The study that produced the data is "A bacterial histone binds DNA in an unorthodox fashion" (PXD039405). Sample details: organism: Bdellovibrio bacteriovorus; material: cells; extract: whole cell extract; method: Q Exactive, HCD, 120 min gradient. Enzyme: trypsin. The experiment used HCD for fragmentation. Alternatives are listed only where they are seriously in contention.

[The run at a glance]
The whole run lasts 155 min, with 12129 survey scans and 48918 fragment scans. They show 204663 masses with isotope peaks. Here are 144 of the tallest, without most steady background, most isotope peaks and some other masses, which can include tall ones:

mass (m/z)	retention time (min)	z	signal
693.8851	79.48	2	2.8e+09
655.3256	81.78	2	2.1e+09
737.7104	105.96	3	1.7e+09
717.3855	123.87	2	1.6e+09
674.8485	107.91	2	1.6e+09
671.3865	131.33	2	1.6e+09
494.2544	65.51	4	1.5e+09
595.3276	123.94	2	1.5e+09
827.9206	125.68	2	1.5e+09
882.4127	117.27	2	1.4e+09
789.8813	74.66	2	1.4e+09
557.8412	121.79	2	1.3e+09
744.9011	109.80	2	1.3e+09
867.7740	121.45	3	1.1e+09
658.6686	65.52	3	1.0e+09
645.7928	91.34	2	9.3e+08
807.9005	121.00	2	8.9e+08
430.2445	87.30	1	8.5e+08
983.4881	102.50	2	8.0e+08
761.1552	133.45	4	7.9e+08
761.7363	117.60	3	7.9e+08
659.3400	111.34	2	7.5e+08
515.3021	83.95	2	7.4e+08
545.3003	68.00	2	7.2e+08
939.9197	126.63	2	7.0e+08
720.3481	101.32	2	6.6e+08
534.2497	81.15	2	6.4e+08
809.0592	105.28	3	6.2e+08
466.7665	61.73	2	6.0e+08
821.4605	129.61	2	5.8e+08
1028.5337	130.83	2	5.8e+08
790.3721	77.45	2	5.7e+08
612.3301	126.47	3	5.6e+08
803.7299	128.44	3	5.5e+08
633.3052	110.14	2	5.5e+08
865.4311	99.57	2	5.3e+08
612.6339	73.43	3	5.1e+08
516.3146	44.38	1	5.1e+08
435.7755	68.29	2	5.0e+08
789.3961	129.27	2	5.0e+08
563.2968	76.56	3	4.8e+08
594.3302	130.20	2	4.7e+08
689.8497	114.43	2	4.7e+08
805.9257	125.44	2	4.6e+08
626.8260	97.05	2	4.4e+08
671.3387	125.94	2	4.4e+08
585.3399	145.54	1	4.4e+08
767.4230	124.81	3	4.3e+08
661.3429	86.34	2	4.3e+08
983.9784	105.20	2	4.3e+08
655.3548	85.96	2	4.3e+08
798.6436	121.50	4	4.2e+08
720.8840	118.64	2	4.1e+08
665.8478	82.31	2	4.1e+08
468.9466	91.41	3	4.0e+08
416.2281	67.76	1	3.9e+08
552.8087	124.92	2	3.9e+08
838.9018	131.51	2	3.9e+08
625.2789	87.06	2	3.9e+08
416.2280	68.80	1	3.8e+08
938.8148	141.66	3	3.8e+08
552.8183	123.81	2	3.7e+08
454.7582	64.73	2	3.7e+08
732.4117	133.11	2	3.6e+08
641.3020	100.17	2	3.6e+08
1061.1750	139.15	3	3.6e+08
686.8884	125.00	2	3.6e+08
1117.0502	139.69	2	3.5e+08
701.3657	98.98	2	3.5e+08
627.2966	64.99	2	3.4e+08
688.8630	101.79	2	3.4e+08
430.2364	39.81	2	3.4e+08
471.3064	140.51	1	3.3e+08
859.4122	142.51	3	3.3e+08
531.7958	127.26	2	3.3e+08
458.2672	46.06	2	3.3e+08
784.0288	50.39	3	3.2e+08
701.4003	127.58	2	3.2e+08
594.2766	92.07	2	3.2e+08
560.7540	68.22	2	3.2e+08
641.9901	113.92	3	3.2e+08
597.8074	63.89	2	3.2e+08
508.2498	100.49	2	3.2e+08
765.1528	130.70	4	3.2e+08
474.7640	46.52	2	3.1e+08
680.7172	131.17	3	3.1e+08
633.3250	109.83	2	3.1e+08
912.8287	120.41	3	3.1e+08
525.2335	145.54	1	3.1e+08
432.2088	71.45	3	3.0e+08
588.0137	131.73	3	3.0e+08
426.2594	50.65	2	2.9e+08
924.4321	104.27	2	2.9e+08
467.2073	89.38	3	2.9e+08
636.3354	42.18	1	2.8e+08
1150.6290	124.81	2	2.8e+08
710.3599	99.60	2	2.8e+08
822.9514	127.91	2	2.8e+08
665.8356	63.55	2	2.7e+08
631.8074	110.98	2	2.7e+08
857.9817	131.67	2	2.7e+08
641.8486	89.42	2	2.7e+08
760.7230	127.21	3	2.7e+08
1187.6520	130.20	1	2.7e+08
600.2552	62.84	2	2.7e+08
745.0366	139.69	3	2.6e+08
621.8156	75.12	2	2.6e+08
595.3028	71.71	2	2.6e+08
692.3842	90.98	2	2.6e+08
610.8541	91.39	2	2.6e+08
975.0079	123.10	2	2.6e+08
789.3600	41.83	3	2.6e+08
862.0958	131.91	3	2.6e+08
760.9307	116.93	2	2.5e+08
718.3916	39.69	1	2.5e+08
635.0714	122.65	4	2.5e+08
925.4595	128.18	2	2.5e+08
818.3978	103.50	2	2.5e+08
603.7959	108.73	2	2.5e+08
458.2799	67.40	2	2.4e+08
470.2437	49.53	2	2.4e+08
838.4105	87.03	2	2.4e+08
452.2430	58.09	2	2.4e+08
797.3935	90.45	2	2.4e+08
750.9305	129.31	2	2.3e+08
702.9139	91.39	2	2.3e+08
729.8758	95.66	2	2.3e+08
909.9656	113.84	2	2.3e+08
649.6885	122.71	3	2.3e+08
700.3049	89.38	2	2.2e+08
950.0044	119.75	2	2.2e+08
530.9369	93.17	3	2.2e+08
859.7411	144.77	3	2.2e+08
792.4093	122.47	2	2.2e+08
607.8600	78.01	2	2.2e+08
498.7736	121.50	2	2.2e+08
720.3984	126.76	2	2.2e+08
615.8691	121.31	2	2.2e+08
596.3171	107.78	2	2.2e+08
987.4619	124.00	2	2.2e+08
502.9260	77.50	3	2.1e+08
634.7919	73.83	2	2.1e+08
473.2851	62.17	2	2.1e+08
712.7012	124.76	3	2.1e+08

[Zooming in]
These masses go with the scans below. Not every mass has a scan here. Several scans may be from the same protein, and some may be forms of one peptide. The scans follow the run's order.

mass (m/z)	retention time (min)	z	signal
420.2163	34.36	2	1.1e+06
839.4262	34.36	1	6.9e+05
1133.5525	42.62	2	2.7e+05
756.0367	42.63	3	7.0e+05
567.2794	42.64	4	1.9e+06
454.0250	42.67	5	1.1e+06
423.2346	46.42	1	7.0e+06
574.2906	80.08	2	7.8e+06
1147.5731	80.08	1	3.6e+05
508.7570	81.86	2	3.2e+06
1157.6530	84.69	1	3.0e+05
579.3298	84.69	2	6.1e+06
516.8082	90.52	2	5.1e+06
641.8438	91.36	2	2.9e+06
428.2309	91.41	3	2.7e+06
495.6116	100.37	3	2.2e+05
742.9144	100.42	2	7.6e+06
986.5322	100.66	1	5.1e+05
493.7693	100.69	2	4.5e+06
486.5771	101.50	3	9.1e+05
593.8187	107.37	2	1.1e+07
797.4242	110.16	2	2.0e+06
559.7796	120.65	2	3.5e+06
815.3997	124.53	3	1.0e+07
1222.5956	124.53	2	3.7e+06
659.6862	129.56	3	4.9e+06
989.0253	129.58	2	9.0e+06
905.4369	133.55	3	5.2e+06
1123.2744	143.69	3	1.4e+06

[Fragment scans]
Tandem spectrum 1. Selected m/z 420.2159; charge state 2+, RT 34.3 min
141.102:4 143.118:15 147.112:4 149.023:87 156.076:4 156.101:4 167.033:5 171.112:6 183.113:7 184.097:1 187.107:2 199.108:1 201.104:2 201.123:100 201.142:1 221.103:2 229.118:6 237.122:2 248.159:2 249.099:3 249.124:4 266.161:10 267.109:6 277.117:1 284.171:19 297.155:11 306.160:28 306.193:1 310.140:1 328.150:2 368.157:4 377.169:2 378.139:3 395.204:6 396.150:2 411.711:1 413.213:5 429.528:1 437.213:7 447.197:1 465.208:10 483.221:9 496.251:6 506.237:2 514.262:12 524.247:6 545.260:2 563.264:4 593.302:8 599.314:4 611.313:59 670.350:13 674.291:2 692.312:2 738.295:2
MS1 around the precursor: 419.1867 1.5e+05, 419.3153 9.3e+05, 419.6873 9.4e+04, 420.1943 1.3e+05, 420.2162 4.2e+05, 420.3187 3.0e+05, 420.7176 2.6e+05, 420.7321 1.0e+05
Fragment ions: {"y1": 147.112, "PT-CO internal": 171.112, "PT internal": 199.108, "a2": 201.123, "b2": 229.118, "EH-H2O internal": 249.099, "y4-NH3^2+": 249.124, "y2-H2O": 266.161, "EH internal": 267.109, "y2": 284.171, "y5-H2O^2+": 297.155, "y5^2+": 306.160, "PTE-H2O internal": 310.140, "PTE internal": 328.150, "TEH internal": 368.157, "y3-H2O": 395.204, "y3": 413.213, "PTEH internal": 465.208, "y4-H2O": 496.251, "y4": 514.262, "y5-H2O": 593.302, "y5": 611.313}
Peptide call: DLPTEHK [99%]

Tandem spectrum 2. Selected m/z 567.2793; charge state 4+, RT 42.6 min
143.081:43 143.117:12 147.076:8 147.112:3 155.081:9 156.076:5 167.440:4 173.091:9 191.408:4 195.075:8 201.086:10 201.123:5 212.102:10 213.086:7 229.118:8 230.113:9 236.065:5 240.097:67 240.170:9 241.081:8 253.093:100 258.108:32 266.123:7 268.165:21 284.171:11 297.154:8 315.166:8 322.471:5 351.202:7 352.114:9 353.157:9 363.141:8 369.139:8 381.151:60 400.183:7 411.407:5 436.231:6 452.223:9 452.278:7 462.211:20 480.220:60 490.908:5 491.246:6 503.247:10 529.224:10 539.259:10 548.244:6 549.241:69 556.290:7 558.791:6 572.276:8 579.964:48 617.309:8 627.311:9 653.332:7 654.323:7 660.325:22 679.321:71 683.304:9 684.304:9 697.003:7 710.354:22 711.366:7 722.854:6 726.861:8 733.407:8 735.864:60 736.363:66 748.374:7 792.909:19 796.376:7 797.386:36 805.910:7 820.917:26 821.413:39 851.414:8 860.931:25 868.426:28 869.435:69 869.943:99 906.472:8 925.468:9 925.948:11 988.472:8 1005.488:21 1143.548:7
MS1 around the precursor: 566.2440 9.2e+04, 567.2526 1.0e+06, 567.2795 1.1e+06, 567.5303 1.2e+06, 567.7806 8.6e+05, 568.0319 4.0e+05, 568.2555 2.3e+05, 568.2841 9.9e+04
Fragment ions: {"b2": 143.081, "y1": 147.112, "GPG internal": 212.102, "PGI internal": 268.165, "y2": 284.171, "SQH internal": 353.157, "b4": 400.183, "y14^3+": 490.908, "y14^3+ 13C": 491.246, "y10^2+": 503.247, "b5": 529.224, "y5-NH3": 539.259, "y5": 556.290, "y17^3+": 579.964, "y6": 653.332, "y13^2+": 679.321, "b7": 683.304, "y7": 710.354, "y14^2+": 735.864, "y14^2+ 13C": 736.363, "b8": 796.376, "y8": 797.386, "y16^2+": 820.917, "y16^2+ 13C": 821.413, "y17-NH3^2+": 860.931, "y9": 868.426, "y17^2+": 869.435, "y17^2+ 13C": 869.943, "y10-NH3": 988.472, "y10": 1005.488}
Peptide call: AAEQEPGILSQHHASGPGNTHK [99%]

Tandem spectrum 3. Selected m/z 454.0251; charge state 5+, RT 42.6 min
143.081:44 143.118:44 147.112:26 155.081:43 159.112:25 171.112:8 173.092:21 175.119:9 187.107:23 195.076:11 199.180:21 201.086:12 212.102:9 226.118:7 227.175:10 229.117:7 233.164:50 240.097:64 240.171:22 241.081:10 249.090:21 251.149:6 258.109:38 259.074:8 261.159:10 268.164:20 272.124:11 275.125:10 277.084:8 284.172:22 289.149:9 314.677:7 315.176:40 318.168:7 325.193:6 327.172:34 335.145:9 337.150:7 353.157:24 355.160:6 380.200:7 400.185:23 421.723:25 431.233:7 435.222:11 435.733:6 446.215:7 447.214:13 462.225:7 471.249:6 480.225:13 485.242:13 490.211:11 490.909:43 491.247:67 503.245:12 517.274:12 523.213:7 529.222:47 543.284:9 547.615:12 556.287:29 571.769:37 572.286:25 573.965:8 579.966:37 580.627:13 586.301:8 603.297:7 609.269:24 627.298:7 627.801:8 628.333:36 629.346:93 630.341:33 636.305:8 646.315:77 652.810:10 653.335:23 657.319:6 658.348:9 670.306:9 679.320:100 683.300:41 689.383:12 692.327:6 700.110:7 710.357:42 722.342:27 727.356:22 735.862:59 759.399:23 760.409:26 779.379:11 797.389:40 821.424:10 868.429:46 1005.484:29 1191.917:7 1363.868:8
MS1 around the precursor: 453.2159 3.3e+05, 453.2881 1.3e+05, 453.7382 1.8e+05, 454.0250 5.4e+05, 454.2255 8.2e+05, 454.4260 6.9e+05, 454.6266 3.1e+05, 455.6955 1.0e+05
The same neutral mass as scan 2, in a different charge state and at about the same time. Recurring here: scan 2's y8, y9, y10, y10^2+, y13^2+, y14^2+, y14^3+ and y17^3+.
Fragment ions: {"b2": 143.081, "y1": 147.112, "GPG internal": 212.102, "PGI internal": 268.164, "b3": 272.124, "y2": 284.172, "y6-H2O^2+": 318.168, "y6^2+": 327.172, "SQH-H2O internal": 335.145, "QEP-H2O internal": 337.150, "SQH internal": 353.157, "QEP internal": 355.160, "b4": 400.185, "y14^3+": 490.909, "y14^3+ 13C": 491.247, "y10^2+": 503.245, "b5": 529.222, "y16^3+": 547.615, "y5": 556.287, "y11^2+": 571.769, "y17^3+": 579.966, "y12-NH3^2+": 627.298, "y12-NH3^2+ 13C": 627.801, "y6-NH3": 636.305, "y6": 653.335, "y13^2+": 679.320, "b7": 683.300, "y7": 710.357, "y14-NH3^2+": 727.356, "y14^2+": 735.862, "y8-H2O": 779.379, "y8": 797.389, "y9": 868.429, "y10": 1005.484}
Peptide call: AAEQEPGILSQHHASGPGNTHK [99%]

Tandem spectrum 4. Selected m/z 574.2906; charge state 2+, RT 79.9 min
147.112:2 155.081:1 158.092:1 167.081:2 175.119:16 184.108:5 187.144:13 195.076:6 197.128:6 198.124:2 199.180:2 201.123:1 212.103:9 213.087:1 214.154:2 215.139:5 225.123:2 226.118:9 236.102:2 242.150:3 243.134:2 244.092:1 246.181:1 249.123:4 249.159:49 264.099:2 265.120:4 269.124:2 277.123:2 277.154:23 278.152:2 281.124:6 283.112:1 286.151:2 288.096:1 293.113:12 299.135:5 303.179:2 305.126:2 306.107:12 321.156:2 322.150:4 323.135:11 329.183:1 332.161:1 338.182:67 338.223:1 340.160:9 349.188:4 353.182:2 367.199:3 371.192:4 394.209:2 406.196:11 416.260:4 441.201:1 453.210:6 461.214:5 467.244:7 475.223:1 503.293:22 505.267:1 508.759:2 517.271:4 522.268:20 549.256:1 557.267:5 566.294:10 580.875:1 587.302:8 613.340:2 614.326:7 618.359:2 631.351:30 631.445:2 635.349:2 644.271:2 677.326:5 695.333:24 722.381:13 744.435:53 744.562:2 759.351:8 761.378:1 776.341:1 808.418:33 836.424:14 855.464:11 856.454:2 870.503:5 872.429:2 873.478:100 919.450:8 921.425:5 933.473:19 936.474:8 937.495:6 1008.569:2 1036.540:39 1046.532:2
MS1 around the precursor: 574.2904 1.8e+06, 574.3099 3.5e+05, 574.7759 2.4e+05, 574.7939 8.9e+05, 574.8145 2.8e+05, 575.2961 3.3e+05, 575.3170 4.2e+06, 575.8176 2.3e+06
Fragment ions: {"y1-NH3": 158.092, "y1": 175.119, "a2": 184.108, "b2-NH3": 195.076, "b2": 212.103, "y2-NH3": 321.156, "b3-H2O": 322.150, "b3-NH3": 323.135, "y2": 338.182, "b3": 340.160, "QIE-H2O internal": 353.182, "QIE internal": 371.192, "y3": 453.210, "y8-NH3^2+": 508.759, "y8^2+": 517.271, "y4-NH3": 549.256, "y4": 566.294, "y5-H2O": 677.326, "y5": 695.333, "y6": 808.418, "y7-NH3": 919.450, "y7": 936.474}
Peptide call: NPQIEIDYR [99%]

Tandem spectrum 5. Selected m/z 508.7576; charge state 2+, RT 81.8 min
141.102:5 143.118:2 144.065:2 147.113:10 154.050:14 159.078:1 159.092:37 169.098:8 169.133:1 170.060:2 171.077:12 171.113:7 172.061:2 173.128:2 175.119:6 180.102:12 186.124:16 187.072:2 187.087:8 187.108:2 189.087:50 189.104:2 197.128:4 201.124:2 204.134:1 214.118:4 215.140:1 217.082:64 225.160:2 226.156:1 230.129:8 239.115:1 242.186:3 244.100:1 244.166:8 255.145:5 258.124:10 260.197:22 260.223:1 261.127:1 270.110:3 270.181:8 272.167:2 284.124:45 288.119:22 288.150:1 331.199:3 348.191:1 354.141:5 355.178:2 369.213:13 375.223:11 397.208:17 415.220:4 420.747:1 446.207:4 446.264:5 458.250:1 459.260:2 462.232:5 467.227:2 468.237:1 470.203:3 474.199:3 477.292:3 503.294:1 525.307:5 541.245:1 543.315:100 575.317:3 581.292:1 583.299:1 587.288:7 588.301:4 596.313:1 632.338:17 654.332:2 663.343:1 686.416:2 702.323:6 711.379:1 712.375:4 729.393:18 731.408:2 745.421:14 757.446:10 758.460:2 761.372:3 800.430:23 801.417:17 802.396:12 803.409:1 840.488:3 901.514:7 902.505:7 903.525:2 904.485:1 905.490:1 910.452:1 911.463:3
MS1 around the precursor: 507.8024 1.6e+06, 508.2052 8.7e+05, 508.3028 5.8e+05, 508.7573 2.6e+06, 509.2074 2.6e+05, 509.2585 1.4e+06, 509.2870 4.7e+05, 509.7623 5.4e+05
Fragment ions: {"PA-CO internal": 141.102, "y1": 147.113, "AD-CO internal": 159.078, "imm(W)": 159.092, "PA internal": 169.098, "AD internal": 187.072, "a2": 189.087, "b2": 217.082, "AW-CO internal": 230.129, "y2-H2O": 242.186, "AW internal": 258.124, "y2": 260.197, "b3-H2O": 270.110, "PAD internal": 284.124, "b3": 288.119, "AWP internal": 355.178, "y3": 375.223, "PADL internal": 397.208, "a4": 446.207, "y4": 446.264, "WPAD internal": 470.203, "b4": 474.199, "y5-H2O": 525.307, "y5": 543.315, "y6-H2O": 711.379, "y6": 729.393, "y7": 800.430, "y8-H2O": 911.463}
Peptide call: SEAWPADLK [99%]
Likely co-fragmented peptide: IGVLGLNGSGK, 2+, precursor 507.80. Ions: b2 171.113, y2 204.134, b3 270.181, y4 348.191, y5 462.232, y6 575.317, y7 632.338, y8 745.421, y10 901.514

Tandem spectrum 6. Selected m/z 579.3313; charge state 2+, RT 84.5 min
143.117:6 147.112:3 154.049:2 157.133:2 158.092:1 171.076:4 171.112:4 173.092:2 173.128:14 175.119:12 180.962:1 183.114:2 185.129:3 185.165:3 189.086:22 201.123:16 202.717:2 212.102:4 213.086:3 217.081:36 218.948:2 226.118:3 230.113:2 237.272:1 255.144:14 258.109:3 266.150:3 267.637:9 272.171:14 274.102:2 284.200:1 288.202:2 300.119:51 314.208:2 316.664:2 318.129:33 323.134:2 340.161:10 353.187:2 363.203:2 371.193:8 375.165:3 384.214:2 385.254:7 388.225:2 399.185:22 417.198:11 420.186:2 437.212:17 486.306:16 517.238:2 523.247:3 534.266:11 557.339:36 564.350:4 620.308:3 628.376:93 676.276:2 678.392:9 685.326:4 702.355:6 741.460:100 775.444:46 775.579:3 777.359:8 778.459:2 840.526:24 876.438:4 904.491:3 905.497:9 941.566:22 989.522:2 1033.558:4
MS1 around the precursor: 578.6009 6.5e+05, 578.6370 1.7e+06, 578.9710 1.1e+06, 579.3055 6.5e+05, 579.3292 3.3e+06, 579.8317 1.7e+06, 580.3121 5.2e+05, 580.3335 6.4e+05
Fragment ions: {"IA-CO internal": 157.133, "y1-NH3": 158.092, "AT internal": 173.092, "TV-CO internal": 173.128, "y1": 175.119, "TV-H2O internal": 183.114, "IA internal": 185.129, "a2": 189.086, "TV internal": 201.123, "b2": 217.081, "y2-NH3": 255.144, "y2": 272.171, "b3-H2O": 300.119, "TVI internal": 314.208, "b3": 318.129, "y3": 385.254, "b4-H2O": 399.185, "b4": 417.198, "y4": 486.306, "y5": 557.339, "y6": 628.376, "y7": 741.460, "y8": 840.526}
Peptide call: SETVIAATLPR [99%]

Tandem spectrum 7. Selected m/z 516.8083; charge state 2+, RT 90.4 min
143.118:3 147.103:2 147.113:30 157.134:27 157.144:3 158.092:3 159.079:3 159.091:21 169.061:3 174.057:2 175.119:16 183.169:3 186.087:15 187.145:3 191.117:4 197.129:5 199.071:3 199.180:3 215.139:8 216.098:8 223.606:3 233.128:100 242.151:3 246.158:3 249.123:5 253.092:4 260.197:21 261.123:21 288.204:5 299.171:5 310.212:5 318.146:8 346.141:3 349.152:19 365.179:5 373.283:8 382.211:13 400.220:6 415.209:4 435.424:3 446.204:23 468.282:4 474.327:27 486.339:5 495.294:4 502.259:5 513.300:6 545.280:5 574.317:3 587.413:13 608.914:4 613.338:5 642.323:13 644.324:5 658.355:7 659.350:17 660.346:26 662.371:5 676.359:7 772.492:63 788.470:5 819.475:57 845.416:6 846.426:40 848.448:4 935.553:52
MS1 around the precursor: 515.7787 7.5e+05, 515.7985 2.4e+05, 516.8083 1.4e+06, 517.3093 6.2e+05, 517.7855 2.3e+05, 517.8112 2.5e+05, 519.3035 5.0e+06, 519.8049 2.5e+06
Fragment ions: {"y1": 147.113, "GQ-CO internal": 158.092, "GQ internal": 186.087, "IT-CO internal": 187.145, "IT-H2O internal": 197.129, "IT internal": 215.139, "a2": 233.128, "QI internal": 242.151, "y2": 260.197, "b2": 261.123, "GQI internal": 299.171, "b3": 318.146, "YGQ internal": 349.152, "y3": 373.283, "GQIT internal": 400.220, "b4": 446.204, "y8^2+": 468.282, "y4": 474.327, "y5": 587.413, "b6-H2O": 642.323, "y7": 772.492, "y8": 935.553}
Peptide call: PYGQITLLK [99%]

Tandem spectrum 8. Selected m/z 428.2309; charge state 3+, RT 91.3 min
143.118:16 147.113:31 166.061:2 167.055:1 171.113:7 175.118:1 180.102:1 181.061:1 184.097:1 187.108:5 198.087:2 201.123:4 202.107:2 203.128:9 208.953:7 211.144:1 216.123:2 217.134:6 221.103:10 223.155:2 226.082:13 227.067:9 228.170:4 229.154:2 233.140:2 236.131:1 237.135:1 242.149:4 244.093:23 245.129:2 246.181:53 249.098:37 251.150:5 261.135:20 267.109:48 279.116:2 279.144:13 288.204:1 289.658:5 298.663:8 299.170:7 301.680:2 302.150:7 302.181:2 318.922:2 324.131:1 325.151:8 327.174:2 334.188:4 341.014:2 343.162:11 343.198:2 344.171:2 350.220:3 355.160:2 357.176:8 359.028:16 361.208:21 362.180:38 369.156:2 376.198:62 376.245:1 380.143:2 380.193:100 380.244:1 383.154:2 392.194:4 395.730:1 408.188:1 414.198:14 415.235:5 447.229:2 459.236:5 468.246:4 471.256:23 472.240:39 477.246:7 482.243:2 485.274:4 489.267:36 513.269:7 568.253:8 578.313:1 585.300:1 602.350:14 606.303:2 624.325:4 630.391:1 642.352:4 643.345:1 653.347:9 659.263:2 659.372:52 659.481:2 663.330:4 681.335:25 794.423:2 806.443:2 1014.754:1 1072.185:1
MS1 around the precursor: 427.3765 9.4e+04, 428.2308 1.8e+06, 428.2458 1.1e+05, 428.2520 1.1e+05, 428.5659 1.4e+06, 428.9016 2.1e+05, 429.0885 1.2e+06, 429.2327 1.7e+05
Fragment ions: {"GL-CO internal": 143.118, "y1": 147.113, "GL internal": 171.113, "LP internal": 211.144, "PF-CO internal": 217.134, "HL-CO internal": 223.155, "y2-H2O": 228.170, "y2-NH3": 229.154, "y4-H2O^2+": 236.131, "LQ internal": 242.149, "QD internal": 244.093, "PF internal": 245.129, "y2": 246.181, "b2-H2O": 249.098, "HL internal": 251.150, "b2": 267.109, "GLQ internal": 299.170, "y5^2+": 301.680, "PFG internal": 302.150, "QDV internal": 343.162, "y3-H2O": 343.198, "LQD internal": 357.176, "y3": 361.208, "b3-H2O": 362.180, "b3": 380.193, "GLQD internal": 414.198, "LPFG internal": 415.235, "b4-H2O": 459.236, "y4-H2O": 471.256, "y4-NH3": 472.240, "b4": 477.246, "y4": 489.267, "y5": 602.350, "b5-H2O": 606.303, "y6-NH3": 642.352, "y6": 659.372, "b6-H2O": 663.330, "b6": 681.335, "b7": 794.423, "y7": 806.443}
Peptide call: EHLPFGLQDVK [99%]

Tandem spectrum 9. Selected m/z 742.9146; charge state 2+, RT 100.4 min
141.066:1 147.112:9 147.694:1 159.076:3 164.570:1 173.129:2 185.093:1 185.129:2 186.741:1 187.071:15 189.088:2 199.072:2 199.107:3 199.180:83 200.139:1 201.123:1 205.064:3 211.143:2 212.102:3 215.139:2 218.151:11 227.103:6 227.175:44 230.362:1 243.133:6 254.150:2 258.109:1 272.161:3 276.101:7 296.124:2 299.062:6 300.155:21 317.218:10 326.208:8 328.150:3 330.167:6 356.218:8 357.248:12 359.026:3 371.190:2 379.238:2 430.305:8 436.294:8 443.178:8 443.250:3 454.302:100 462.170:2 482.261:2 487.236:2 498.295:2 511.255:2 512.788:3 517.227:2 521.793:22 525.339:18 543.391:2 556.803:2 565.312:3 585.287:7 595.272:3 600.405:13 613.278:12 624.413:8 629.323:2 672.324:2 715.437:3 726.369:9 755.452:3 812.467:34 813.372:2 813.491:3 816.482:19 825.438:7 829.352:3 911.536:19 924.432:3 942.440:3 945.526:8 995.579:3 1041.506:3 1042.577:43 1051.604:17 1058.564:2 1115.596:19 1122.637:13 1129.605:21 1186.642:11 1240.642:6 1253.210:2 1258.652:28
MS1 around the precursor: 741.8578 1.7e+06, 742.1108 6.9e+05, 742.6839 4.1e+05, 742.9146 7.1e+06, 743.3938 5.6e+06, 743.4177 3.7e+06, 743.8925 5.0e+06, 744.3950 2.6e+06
Fragment ions: {"y1": 147.112, "SP internal": 185.093, "PE-CO internal": 199.107, "a2": 199.180, "y2-H2O": 200.139, "y2-NH3": 201.123, "IE-CO internal": 215.139, "y2": 218.151, "PE internal": 227.103, "b2": 227.175, "IE internal": 243.133, "y3": 317.218, "PET internal": 328.150, "IES internal": 330.167, "b3": 356.218, "y4": 430.305, "ESPE internal": 443.178, "b4": 443.250, "y10-H2O^2+": 512.788, "y10^2+": 521.793, "y5": 543.391, "y11^2+": 565.312, "y6": 600.405, "y7": 715.437, "y8": 816.482, "b9-H2O": 924.432, "b9": 942.440, "y9": 945.526, "y10": 1042.577, "y11": 1129.605, "y12-H2O": 1240.642, "y12": 1258.652}
Peptide call: LIESPETDGLIVAK [99%]
Likely co-fragmented peptide: GEIAGM[Oxidation]VGMVAPPLK, 2+, precursor 743.39. Ions: b2 187.071, b3 300.155, y3 357.248, b4 371.190, y4 454.302, y5 525.339, y7 755.452, y8 812.467, y9 911.536, y11 1115.596

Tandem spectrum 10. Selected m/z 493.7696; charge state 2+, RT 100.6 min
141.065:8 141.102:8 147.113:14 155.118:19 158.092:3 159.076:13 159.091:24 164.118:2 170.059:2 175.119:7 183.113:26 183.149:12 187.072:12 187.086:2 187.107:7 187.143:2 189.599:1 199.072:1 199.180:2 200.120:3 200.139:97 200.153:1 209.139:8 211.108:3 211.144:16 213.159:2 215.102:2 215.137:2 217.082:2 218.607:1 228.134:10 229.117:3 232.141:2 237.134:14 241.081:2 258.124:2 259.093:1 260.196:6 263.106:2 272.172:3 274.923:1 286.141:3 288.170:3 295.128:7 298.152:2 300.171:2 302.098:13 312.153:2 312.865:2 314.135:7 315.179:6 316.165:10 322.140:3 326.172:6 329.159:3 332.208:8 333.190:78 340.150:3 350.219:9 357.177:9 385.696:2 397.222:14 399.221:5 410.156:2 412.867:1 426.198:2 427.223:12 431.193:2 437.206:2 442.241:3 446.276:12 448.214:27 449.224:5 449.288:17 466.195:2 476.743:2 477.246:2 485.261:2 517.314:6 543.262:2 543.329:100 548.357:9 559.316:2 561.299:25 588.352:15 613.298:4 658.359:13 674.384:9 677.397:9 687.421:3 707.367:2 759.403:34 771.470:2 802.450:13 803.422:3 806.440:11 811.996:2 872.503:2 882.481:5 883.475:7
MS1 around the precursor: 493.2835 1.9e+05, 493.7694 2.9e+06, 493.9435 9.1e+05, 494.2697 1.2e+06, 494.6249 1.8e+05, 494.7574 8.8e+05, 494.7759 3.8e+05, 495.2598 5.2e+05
Fragment ions: {"y1": 147.113, "imm(W)": 159.091, "PL-CO internal": 183.149, "LT-CO internal": 187.143, "TD-H2O internal": 199.072, "a2": 200.139, "b2-NH3": 211.108, "PL internal": 211.144, "LT internal": 215.137, "TD internal": 217.082, "b2": 228.134, "y4^2+": 272.172, "LW internal": 300.171, "b3-NH3": 312.153, "TDP internal": 314.135, "y2-H2O": 315.179, "y2-NH3": 316.165, "DPL internal": 326.172, "y2": 333.190, "PLW internal": 397.222, "b4-H2O": 426.198, "y3": 446.276, "precursor-NH3^2+": 485.261, "y4": 543.329, "y5": 658.359, "y6": 759.403}
Peptide call: NLTDPLWK [99%]
Likely co-fragmented peptide: HVIVVEEIIDTGR, 3+, precursor 493.94. Ions: y1 175.119, y2 232.141, b2 237.134, b3 350.219, y4 448.214, b4 449.288, b5 548.357, y5 561.299, y6 674.384, b6 677.397, y7 803.422, b7 806.440

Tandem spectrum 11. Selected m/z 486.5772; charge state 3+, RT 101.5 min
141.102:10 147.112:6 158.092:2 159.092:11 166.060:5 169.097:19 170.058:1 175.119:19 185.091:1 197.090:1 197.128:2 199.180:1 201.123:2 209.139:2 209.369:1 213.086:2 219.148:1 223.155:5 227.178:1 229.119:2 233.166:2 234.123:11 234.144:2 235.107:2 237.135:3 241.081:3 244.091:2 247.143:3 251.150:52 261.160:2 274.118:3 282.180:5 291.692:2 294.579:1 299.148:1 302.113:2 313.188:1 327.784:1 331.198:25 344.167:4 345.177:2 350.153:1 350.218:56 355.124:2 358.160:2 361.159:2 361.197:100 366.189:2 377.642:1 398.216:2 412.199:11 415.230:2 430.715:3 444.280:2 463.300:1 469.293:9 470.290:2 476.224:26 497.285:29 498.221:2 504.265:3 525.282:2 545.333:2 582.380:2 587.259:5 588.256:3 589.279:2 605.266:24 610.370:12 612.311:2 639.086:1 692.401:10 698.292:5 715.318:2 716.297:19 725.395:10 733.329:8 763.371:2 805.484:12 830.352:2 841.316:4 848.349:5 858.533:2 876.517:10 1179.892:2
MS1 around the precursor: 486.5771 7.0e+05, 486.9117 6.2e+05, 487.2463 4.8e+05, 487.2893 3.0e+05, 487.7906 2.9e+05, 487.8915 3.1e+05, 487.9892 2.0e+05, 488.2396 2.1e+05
Fragment ions: {"y1-NH3": 158.092, "imm(W)": 159.092, "y1": 175.119, "LD-CO internal": 201.123, "HV-CO internal": 209.139, "VF-CO internal": 219.148, "a2": 223.155, "LD internal": 229.119, "FL-CO internal": 233.166, "HV internal": 237.135, "DQ internal": 244.091, "VF internal": 247.143, "b2": 251.150, "FL internal": 261.160, "DW-CO internal": 274.118, "DW internal": 302.113, "y2-NH3": 344.167, "b3": 350.218, "y5-H2O^2+": 358.160, "y2": 361.197, "a4": 469.293, "y3": 476.224, "b4": 497.285, "y4-H2O": 587.259, "y4": 605.266, "b5": 610.370, "y5-H2O": 715.318, "y5-NH3": 716.297, "b6": 725.395, "y5": 733.329, "y6": 848.349}
Peptide call: LHVFLDQEDWR [99%]

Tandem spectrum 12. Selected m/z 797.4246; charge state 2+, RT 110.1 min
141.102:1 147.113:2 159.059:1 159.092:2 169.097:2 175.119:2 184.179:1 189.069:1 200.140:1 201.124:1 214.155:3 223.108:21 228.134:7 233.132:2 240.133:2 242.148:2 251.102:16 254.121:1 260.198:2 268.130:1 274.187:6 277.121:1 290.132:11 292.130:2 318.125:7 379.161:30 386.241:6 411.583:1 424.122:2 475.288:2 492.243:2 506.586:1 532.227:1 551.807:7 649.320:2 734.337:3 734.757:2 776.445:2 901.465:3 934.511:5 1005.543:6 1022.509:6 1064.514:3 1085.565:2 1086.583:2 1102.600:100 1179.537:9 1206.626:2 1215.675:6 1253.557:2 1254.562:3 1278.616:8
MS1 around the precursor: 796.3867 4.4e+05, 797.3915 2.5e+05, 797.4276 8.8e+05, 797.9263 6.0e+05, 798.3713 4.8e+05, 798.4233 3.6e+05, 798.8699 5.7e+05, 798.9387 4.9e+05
Fragment ions: {"PA-CO internal": 141.102, "PA internal": 169.097, "y1": 175.119, "QI-CO internal": 214.155, "a2": 223.108, "QI internal": 242.148, "b2": 251.102, "YQ internal": 292.130, "b3": 379.161, "b4": 492.243, "y11^2+": 551.807, "y7": 776.445, "y9": 934.511, "y10": 1005.543, "y11-NH3": 1085.565, "y11": 1102.600, "y12": 1215.675}
Peptide call: SYQIPAGTNGLFVAR [99%]

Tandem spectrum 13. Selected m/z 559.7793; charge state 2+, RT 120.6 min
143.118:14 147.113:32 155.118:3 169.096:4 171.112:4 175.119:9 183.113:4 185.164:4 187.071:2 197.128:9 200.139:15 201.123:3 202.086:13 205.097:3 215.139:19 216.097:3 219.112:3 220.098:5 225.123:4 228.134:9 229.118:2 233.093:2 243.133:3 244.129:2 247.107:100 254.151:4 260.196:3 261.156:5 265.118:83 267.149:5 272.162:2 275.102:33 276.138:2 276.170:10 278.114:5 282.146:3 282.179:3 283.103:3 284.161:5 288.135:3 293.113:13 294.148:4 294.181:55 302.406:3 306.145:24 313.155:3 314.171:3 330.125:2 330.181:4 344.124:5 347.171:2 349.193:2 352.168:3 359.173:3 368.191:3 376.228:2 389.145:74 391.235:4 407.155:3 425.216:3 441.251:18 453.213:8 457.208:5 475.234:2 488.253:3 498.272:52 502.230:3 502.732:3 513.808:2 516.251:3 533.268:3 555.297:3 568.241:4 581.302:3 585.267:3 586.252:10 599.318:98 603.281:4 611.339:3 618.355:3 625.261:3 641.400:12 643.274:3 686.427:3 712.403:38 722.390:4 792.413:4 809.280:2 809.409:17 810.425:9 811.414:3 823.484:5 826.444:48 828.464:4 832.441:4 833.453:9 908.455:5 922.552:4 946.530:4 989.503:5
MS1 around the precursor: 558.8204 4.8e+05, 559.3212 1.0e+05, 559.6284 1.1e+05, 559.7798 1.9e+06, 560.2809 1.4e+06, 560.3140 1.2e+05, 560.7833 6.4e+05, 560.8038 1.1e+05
Fragment ions: {"y1": 147.113, "LT-H2O internal": 197.128, "NL-CO internal": 200.139, "GF internal": 205.097, "LT internal": 215.139, "NL internal": 228.134, "LTG-H2O internal": 254.151, "a2": 265.118, "LTG internal": 272.162, "b2-H2O": 275.102, "y2-H2O": 276.170, "YN internal": 278.114, "TGF-H2O internal": 288.135, "b2": 293.113, "y2": 294.181, "TGF internal": 306.145, "b3-H2O": 389.145, "b3": 407.155, "y3": 441.251, "TGFF internal": 453.213, "y4": 498.272, "b4-H2O": 502.230, "y5-H2O": 581.302, "y5": 599.318, "b5-H2O": 603.281, "y6": 712.403, "y7": 826.444, "y8": 989.503}
Peptide call: EYNLTGFFK [99%]

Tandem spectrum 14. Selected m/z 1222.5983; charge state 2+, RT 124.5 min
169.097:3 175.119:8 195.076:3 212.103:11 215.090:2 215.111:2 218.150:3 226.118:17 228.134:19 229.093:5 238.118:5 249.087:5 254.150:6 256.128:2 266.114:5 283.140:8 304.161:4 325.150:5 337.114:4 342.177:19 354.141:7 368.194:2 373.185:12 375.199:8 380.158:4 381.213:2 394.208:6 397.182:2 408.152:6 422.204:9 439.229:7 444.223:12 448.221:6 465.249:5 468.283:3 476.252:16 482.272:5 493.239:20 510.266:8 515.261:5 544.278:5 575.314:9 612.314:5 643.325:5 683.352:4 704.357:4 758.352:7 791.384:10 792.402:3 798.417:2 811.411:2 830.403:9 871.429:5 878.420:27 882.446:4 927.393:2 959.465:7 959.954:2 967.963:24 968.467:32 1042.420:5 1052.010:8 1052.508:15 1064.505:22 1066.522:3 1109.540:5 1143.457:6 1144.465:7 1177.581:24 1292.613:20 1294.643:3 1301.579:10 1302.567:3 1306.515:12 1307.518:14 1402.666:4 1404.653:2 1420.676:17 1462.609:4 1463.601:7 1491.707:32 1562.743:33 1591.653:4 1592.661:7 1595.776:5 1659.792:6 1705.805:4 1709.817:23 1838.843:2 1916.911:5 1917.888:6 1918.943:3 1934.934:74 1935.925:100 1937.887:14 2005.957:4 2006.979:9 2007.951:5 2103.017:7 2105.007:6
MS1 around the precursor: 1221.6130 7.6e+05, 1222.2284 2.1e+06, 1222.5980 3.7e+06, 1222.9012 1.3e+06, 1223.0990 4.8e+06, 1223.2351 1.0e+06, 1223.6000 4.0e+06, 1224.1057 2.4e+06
Fragment ions: {"PA internal": 169.097, "y1": 175.119, "NP internal": 212.103, "PQ internal": 226.118, "b2": 228.134, "NN internal": 229.093, "NPA internal": 283.140, "y2": 304.161, "b3-NH3": 325.150, "b3": 342.177, "PQF internal": 373.185, "y3": 375.199, "PAPQ internal": 394.208, "NNPA internal": 397.182, "b4-NH3": 422.204, "b4": 439.229, "APQF internal": 444.223, "y4": 476.252, "a5": 482.272, "b5-NH3": 493.239, "b5": 510.266, "PQFAA internal": 515.261, "y5": 575.314, "PAPQFA internal": 612.314, "y6": 704.357, "y7": 791.384, "y8": 878.420, "b8": 882.446, "y17^2+": 967.963, "y17^2+ 13C": 968.467, "y19^2+": 1052.010, "y19^2+ 13C": 1052.508, "y9": 1064.505, "y10": 1177.581, "y11": 1292.613, "y12-H2O": 1402.666, "y12": 1420.676, "y13": 1491.707, "y14": 1562.743, "y15": 1709.817, "y17-H2O": 1916.911, "y17-NH3": 1917.888, "y17": 1934.934, "y17 13C": 1935.925, "y18": 2005.957, "y19": 2103.017}
Peptide call: LNNPAPQFAAQDLWSSEVTAER [99%]

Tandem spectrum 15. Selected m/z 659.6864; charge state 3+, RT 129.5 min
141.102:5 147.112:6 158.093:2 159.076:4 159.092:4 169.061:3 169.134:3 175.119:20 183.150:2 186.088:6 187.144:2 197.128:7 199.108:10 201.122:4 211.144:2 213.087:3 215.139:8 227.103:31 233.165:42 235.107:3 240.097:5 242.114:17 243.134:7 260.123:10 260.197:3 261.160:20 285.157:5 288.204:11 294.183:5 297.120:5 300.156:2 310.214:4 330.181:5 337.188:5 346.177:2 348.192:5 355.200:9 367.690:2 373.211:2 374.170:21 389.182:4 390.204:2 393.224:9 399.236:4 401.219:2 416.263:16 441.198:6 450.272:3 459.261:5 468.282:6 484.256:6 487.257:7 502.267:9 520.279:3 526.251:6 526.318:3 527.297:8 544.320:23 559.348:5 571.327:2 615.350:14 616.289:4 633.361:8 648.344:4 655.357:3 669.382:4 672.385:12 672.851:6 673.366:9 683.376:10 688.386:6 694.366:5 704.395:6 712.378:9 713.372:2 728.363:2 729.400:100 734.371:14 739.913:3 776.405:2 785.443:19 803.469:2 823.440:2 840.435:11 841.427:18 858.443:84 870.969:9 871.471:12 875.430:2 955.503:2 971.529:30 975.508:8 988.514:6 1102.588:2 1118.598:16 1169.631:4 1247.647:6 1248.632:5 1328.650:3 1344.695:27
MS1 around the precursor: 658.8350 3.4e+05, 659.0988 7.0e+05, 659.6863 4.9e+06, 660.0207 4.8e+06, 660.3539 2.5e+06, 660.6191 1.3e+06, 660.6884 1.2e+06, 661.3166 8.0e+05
Fragment ions: {"y1-NH3": 158.093, "SA internal": 159.076, "y1": 175.119, "LP-CO internal": 183.150, "GQ internal": 186.088, "TL-CO internal": 187.144, "TL-H2O internal": 197.128, "PE-CO internal": 199.108, "LP internal": 211.144, "TL internal": 215.139, "PE internal": 227.103, "a2": 233.165, "FS internal": 235.107, "SAT-H2O internal": 242.114, "LE internal": 243.134, "SAT internal": 260.123, "b2": 261.160, "y2": 288.204, "LEG internal": 300.156, "b3-H2O": 330.181, "b3": 348.192, "SATL internal": 373.211, "PEF internal": 374.170, "EFL internal": 390.204, "y3-NH3": 399.236, "b4-H2O": 401.219, "y3": 416.263, "LPEF internal": 487.257, "b5-H2O": 502.267, "b5": 520.279, "y4-NH3": 527.297, "y4": 544.320, "b6-H2O": 615.350, "b6": 633.361, "y5-NH3": 655.357, "y5": 672.385, "y11^2+": 672.851, "y6-NH3": 712.378, "y6": 729.400, "y7-H2O": 840.435, "y7-NH3": 841.427, "y7": 858.443, "y8": 971.529, "b9-H2O": 988.514, "y9": 1118.598, "y10": 1247.647, "y11": 1344.695}
Peptide call: LFSATLPEFLEGQQQLR [99%]

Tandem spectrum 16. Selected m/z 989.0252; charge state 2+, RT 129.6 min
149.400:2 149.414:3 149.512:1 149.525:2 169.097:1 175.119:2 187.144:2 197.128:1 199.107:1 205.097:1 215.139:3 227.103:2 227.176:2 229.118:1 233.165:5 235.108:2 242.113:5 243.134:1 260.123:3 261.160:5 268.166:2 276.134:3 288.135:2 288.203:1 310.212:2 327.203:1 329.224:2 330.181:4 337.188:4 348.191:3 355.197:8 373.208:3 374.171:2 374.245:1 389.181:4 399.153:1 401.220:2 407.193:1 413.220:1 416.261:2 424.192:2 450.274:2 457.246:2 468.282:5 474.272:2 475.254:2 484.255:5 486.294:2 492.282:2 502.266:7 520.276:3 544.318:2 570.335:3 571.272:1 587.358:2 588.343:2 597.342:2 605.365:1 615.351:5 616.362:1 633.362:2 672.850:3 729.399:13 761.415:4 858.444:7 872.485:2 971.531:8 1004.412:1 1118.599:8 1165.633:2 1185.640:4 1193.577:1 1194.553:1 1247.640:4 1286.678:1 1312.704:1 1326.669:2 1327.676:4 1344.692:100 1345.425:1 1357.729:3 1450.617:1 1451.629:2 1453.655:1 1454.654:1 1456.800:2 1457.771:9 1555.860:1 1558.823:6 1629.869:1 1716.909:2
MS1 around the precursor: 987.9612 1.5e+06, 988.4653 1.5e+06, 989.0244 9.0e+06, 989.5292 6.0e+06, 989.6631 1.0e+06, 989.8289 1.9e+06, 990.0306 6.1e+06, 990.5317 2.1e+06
Same neutral mass as scan 15, at another charge and at about the same time. Shared peaks include that scan's y4, y6, y7, y8, y9, y10, y11 and y11^2+.
Fragment ions: {"y1": 175.119, "TL-CO internal": 187.144, "TL-H2O internal": 197.128, "PE-CO internal": 199.107, "TL internal": 215.139, "PE internal": 227.103, "a2": 233.165, "FS internal": 235.108, "SAT-H2O internal": 242.113, "LE internal": 243.134, "SAT internal": 260.123, "b2": 261.160, "y2": 288.203, "b3-H2O": 330.181, "b3": 348.191, "SATL internal": 373.208, "PEF internal": 374.171, "b4-H2O": 401.220, "FSAT internal": 407.193, "y3": 416.261, "a5": 492.282, "b5-H2O": 502.266, "b5": 520.276, "y4": 544.318, "a6": 605.365, "b6-H2O": 615.351, "b6": 633.362, "y11^2+": 672.850, "y6": 729.399, "y7": 858.444, "y8": 971.531, "y9": 1118.599, "y10": 1247.640, "y11-H2O": 1326.669, "y11-NH3": 1327.676, "y11": 1344.692, "y12": 1457.771, "y13": 1558.823, "y14": 1629.869, "y15": 1716.909}
Peptide call: LFSATLPEFLEGQQQLR [99%]

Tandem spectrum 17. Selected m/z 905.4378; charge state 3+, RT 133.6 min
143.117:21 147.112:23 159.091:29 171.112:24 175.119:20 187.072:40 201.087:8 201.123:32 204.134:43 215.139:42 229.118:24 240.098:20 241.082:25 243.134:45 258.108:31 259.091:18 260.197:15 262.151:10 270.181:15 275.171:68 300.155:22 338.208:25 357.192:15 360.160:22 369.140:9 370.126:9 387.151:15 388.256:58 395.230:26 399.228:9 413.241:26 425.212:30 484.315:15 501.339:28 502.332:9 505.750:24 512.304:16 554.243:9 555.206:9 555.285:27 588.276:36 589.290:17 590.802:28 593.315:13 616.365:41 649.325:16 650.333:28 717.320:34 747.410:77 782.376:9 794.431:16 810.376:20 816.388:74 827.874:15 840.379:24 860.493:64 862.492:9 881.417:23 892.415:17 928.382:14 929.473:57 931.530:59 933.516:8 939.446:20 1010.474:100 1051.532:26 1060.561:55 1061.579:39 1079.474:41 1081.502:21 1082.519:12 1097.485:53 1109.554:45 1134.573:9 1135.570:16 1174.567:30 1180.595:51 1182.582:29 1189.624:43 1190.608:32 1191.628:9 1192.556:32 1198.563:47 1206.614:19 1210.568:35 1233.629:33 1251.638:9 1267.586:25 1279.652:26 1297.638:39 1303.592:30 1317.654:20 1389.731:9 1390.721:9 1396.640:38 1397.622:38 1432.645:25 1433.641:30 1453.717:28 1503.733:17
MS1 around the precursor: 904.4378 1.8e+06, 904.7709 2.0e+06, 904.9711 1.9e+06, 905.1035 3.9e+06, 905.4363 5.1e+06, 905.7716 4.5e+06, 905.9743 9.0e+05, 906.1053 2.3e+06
Fragment ions: {"a2": 143.117, "y1": 147.112, "imm(W)": 159.091, "b2": 171.112, "y2": 204.134, "y3": 275.171, "LGE internal": 300.155, "b3": 357.192, "LMD internal": 360.160, "EQE-H2O internal": 369.140, "EQE internal": 387.151, "y4": 388.256, "DILA internal": 413.241, "y5-NH3": 484.315, "y5": 501.339, "b5": 593.315, "y6": 616.365, "b6": 650.333, "y7": 747.410, "a7": 782.376, "b7": 810.376, "y8": 860.493, "b8": 881.417, "y9": 931.530, "y10": 1060.561, "b10-H2O": 1079.474, "b10": 1097.485, "y11": 1189.624, "b11-H2O": 1192.556, "b11": 1210.568, "b12": 1267.586, "y12": 1317.654, "b13": 1396.640, "y14": 1503.733}
Peptide call: GIWVHGC[Carbamidomethyl]AESLGEQEEALMDILAGK at M+1 [99%]

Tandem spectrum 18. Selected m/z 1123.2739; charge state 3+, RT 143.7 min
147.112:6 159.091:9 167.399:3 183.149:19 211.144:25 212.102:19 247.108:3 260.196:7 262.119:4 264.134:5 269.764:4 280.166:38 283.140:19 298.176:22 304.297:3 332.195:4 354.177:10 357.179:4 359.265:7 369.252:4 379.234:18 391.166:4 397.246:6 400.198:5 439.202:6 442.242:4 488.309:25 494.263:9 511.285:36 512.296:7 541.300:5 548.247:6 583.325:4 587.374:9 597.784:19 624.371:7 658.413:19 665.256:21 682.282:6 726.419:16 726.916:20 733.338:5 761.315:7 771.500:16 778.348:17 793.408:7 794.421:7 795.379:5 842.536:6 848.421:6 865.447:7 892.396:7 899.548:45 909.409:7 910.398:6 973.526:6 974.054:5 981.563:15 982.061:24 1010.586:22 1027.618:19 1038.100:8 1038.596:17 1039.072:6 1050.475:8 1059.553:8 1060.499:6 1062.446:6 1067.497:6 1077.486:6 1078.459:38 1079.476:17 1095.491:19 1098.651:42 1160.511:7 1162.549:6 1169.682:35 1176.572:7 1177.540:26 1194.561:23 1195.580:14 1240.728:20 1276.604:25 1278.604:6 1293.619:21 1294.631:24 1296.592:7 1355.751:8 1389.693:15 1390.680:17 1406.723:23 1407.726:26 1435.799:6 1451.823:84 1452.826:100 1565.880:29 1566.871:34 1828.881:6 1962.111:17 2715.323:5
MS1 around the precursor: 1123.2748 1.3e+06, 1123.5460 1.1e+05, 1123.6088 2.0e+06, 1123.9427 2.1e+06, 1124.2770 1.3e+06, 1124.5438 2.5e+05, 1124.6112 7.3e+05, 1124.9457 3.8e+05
Fragment ions: {"y1": 147.112, "imm(W)": 159.091, "LP-CO internal": 183.149, "LP internal": 211.144, "NP internal": 212.102, "y2": 260.196, "FN internal": 262.119, "a2": 264.134, "PLS-H2O internal": 280.166, "PNA internal": 283.140, "PLS internal": 298.176, "PNAA internal": 354.177, "NEL internal": 357.179, "y3": 359.265, "PLSV internal": 397.246, "NWV internal": 400.198, "b3": 439.202, "y4": 488.309, "PLSVN internal": 511.285, "y5": 587.374, "y6": 658.413, "b5-NH3": 665.256, "b5": 682.282, "y15^2+": 726.419, "y15^2+ 13C": 726.916, "y7": 771.500, "b6-NH3": 778.348, "b6": 795.379, "y8": 842.536, "b7-NH3": 892.396, "y9": 899.548, "b7": 909.409, "y20^2+": 981.563, "y20^2+ 13C": 982.061, "y10-NH3": 1010.586, "y10": 1027.618, "y21^2+": 1038.100, "y21^2+ 13C": 1038.596, "a8": 1067.497, "b8-H2O": 1077.486, "b8-NH3": 1078.459, "b8": 1095.491, "y11": 1098.651, "y12": 1169.682, "b9-NH3": 1177.540, "b9": 1194.561, "y13": 1240.728, "b10-NH3": 1276.604, "b10": 1293.619, "b10 13C": 1294.631, "b11-NH3": 1389.693, "b11": 1406.723, "b11 13C": 1407.726, "y15": 1451.823, "y15 13C": 1452.826, "y16": 1565.880, "y16 13C": 1566.871, "y20": 1962.111}
Peptide call: QYFNELNWVVLPLSVNPNAAAQGALAVEVLK [99%]

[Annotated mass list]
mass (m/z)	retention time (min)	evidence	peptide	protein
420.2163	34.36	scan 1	DLPTEHK	hemC
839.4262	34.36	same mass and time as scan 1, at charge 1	DLPTEHK	hemC
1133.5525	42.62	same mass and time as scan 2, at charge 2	AAEQEPGILSQHHASGPGNTHK	hemC
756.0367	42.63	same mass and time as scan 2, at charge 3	AAEQEPGILSQHHASGPGNTHK	hemC
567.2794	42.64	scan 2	AAEQEPGILSQHHASGPGNTHK	hemC
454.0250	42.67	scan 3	AAEQEPGILSQHHASGPGNTHK	hemC
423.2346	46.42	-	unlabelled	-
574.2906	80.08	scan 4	NPQIEIDYR	hemC
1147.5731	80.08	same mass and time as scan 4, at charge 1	NPQIEIDYR	hemC
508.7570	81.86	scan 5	SEAWPADLK	hemC
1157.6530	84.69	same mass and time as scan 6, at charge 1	SETVIAATLPR	hemC
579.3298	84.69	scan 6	SETVIAATLPR	hemC
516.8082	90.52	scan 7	PYGQITLLK	hemC
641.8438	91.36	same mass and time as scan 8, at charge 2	EHLPFGLQDVK	hemC
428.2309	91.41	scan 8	EHLPFGLQDVK	hemC
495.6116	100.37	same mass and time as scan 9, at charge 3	LIESPETDGLIVAK	hemC
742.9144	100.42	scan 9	LIESPETDGLIVAK	hemC
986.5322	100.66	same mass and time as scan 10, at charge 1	NLTDPLWK	hemC
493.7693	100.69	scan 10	NLTDPLWK	hemC
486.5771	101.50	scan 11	LHVFLDQEDWR	hemC
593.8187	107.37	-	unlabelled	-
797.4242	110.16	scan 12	SYQIPAGTNGLFVAR	hemC
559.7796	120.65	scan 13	EYNLTGFFK	hemC
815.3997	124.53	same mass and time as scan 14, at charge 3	LNNPAPQFAAQDLWSSEVTAER	hemC
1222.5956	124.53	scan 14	LNNPAPQFAAQDLWSSEVTAER	hemC
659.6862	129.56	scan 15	LFSATLPEFLEGQQQLR	hemC
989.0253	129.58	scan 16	LFSATLPEFLEGQQQLR	hemC
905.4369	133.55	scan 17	GIWVHGC[Carbamidomethyl]AESLGEQEEALMDILAGK at M+1	hemC
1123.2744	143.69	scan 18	QYFNELNWVVLPLSVNPNAAAQGALAVEVLK	hemC

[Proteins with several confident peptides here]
- Scans 1, 2, 3, 4, 5, 6, 7, 8, 9, 10, 11, 12, 13, 14, 15, 16, 17 and 18: 16 peptides of Hydroxymethylbilane synthase (hemC, Q6MHU0). These scans cover residues 28-36, 45-52, 81-98, 131-150, 165-178, 184-231, 278-286, 302-323, 328-351, 371-395, 449-470 and 487-497 of its 502 residues.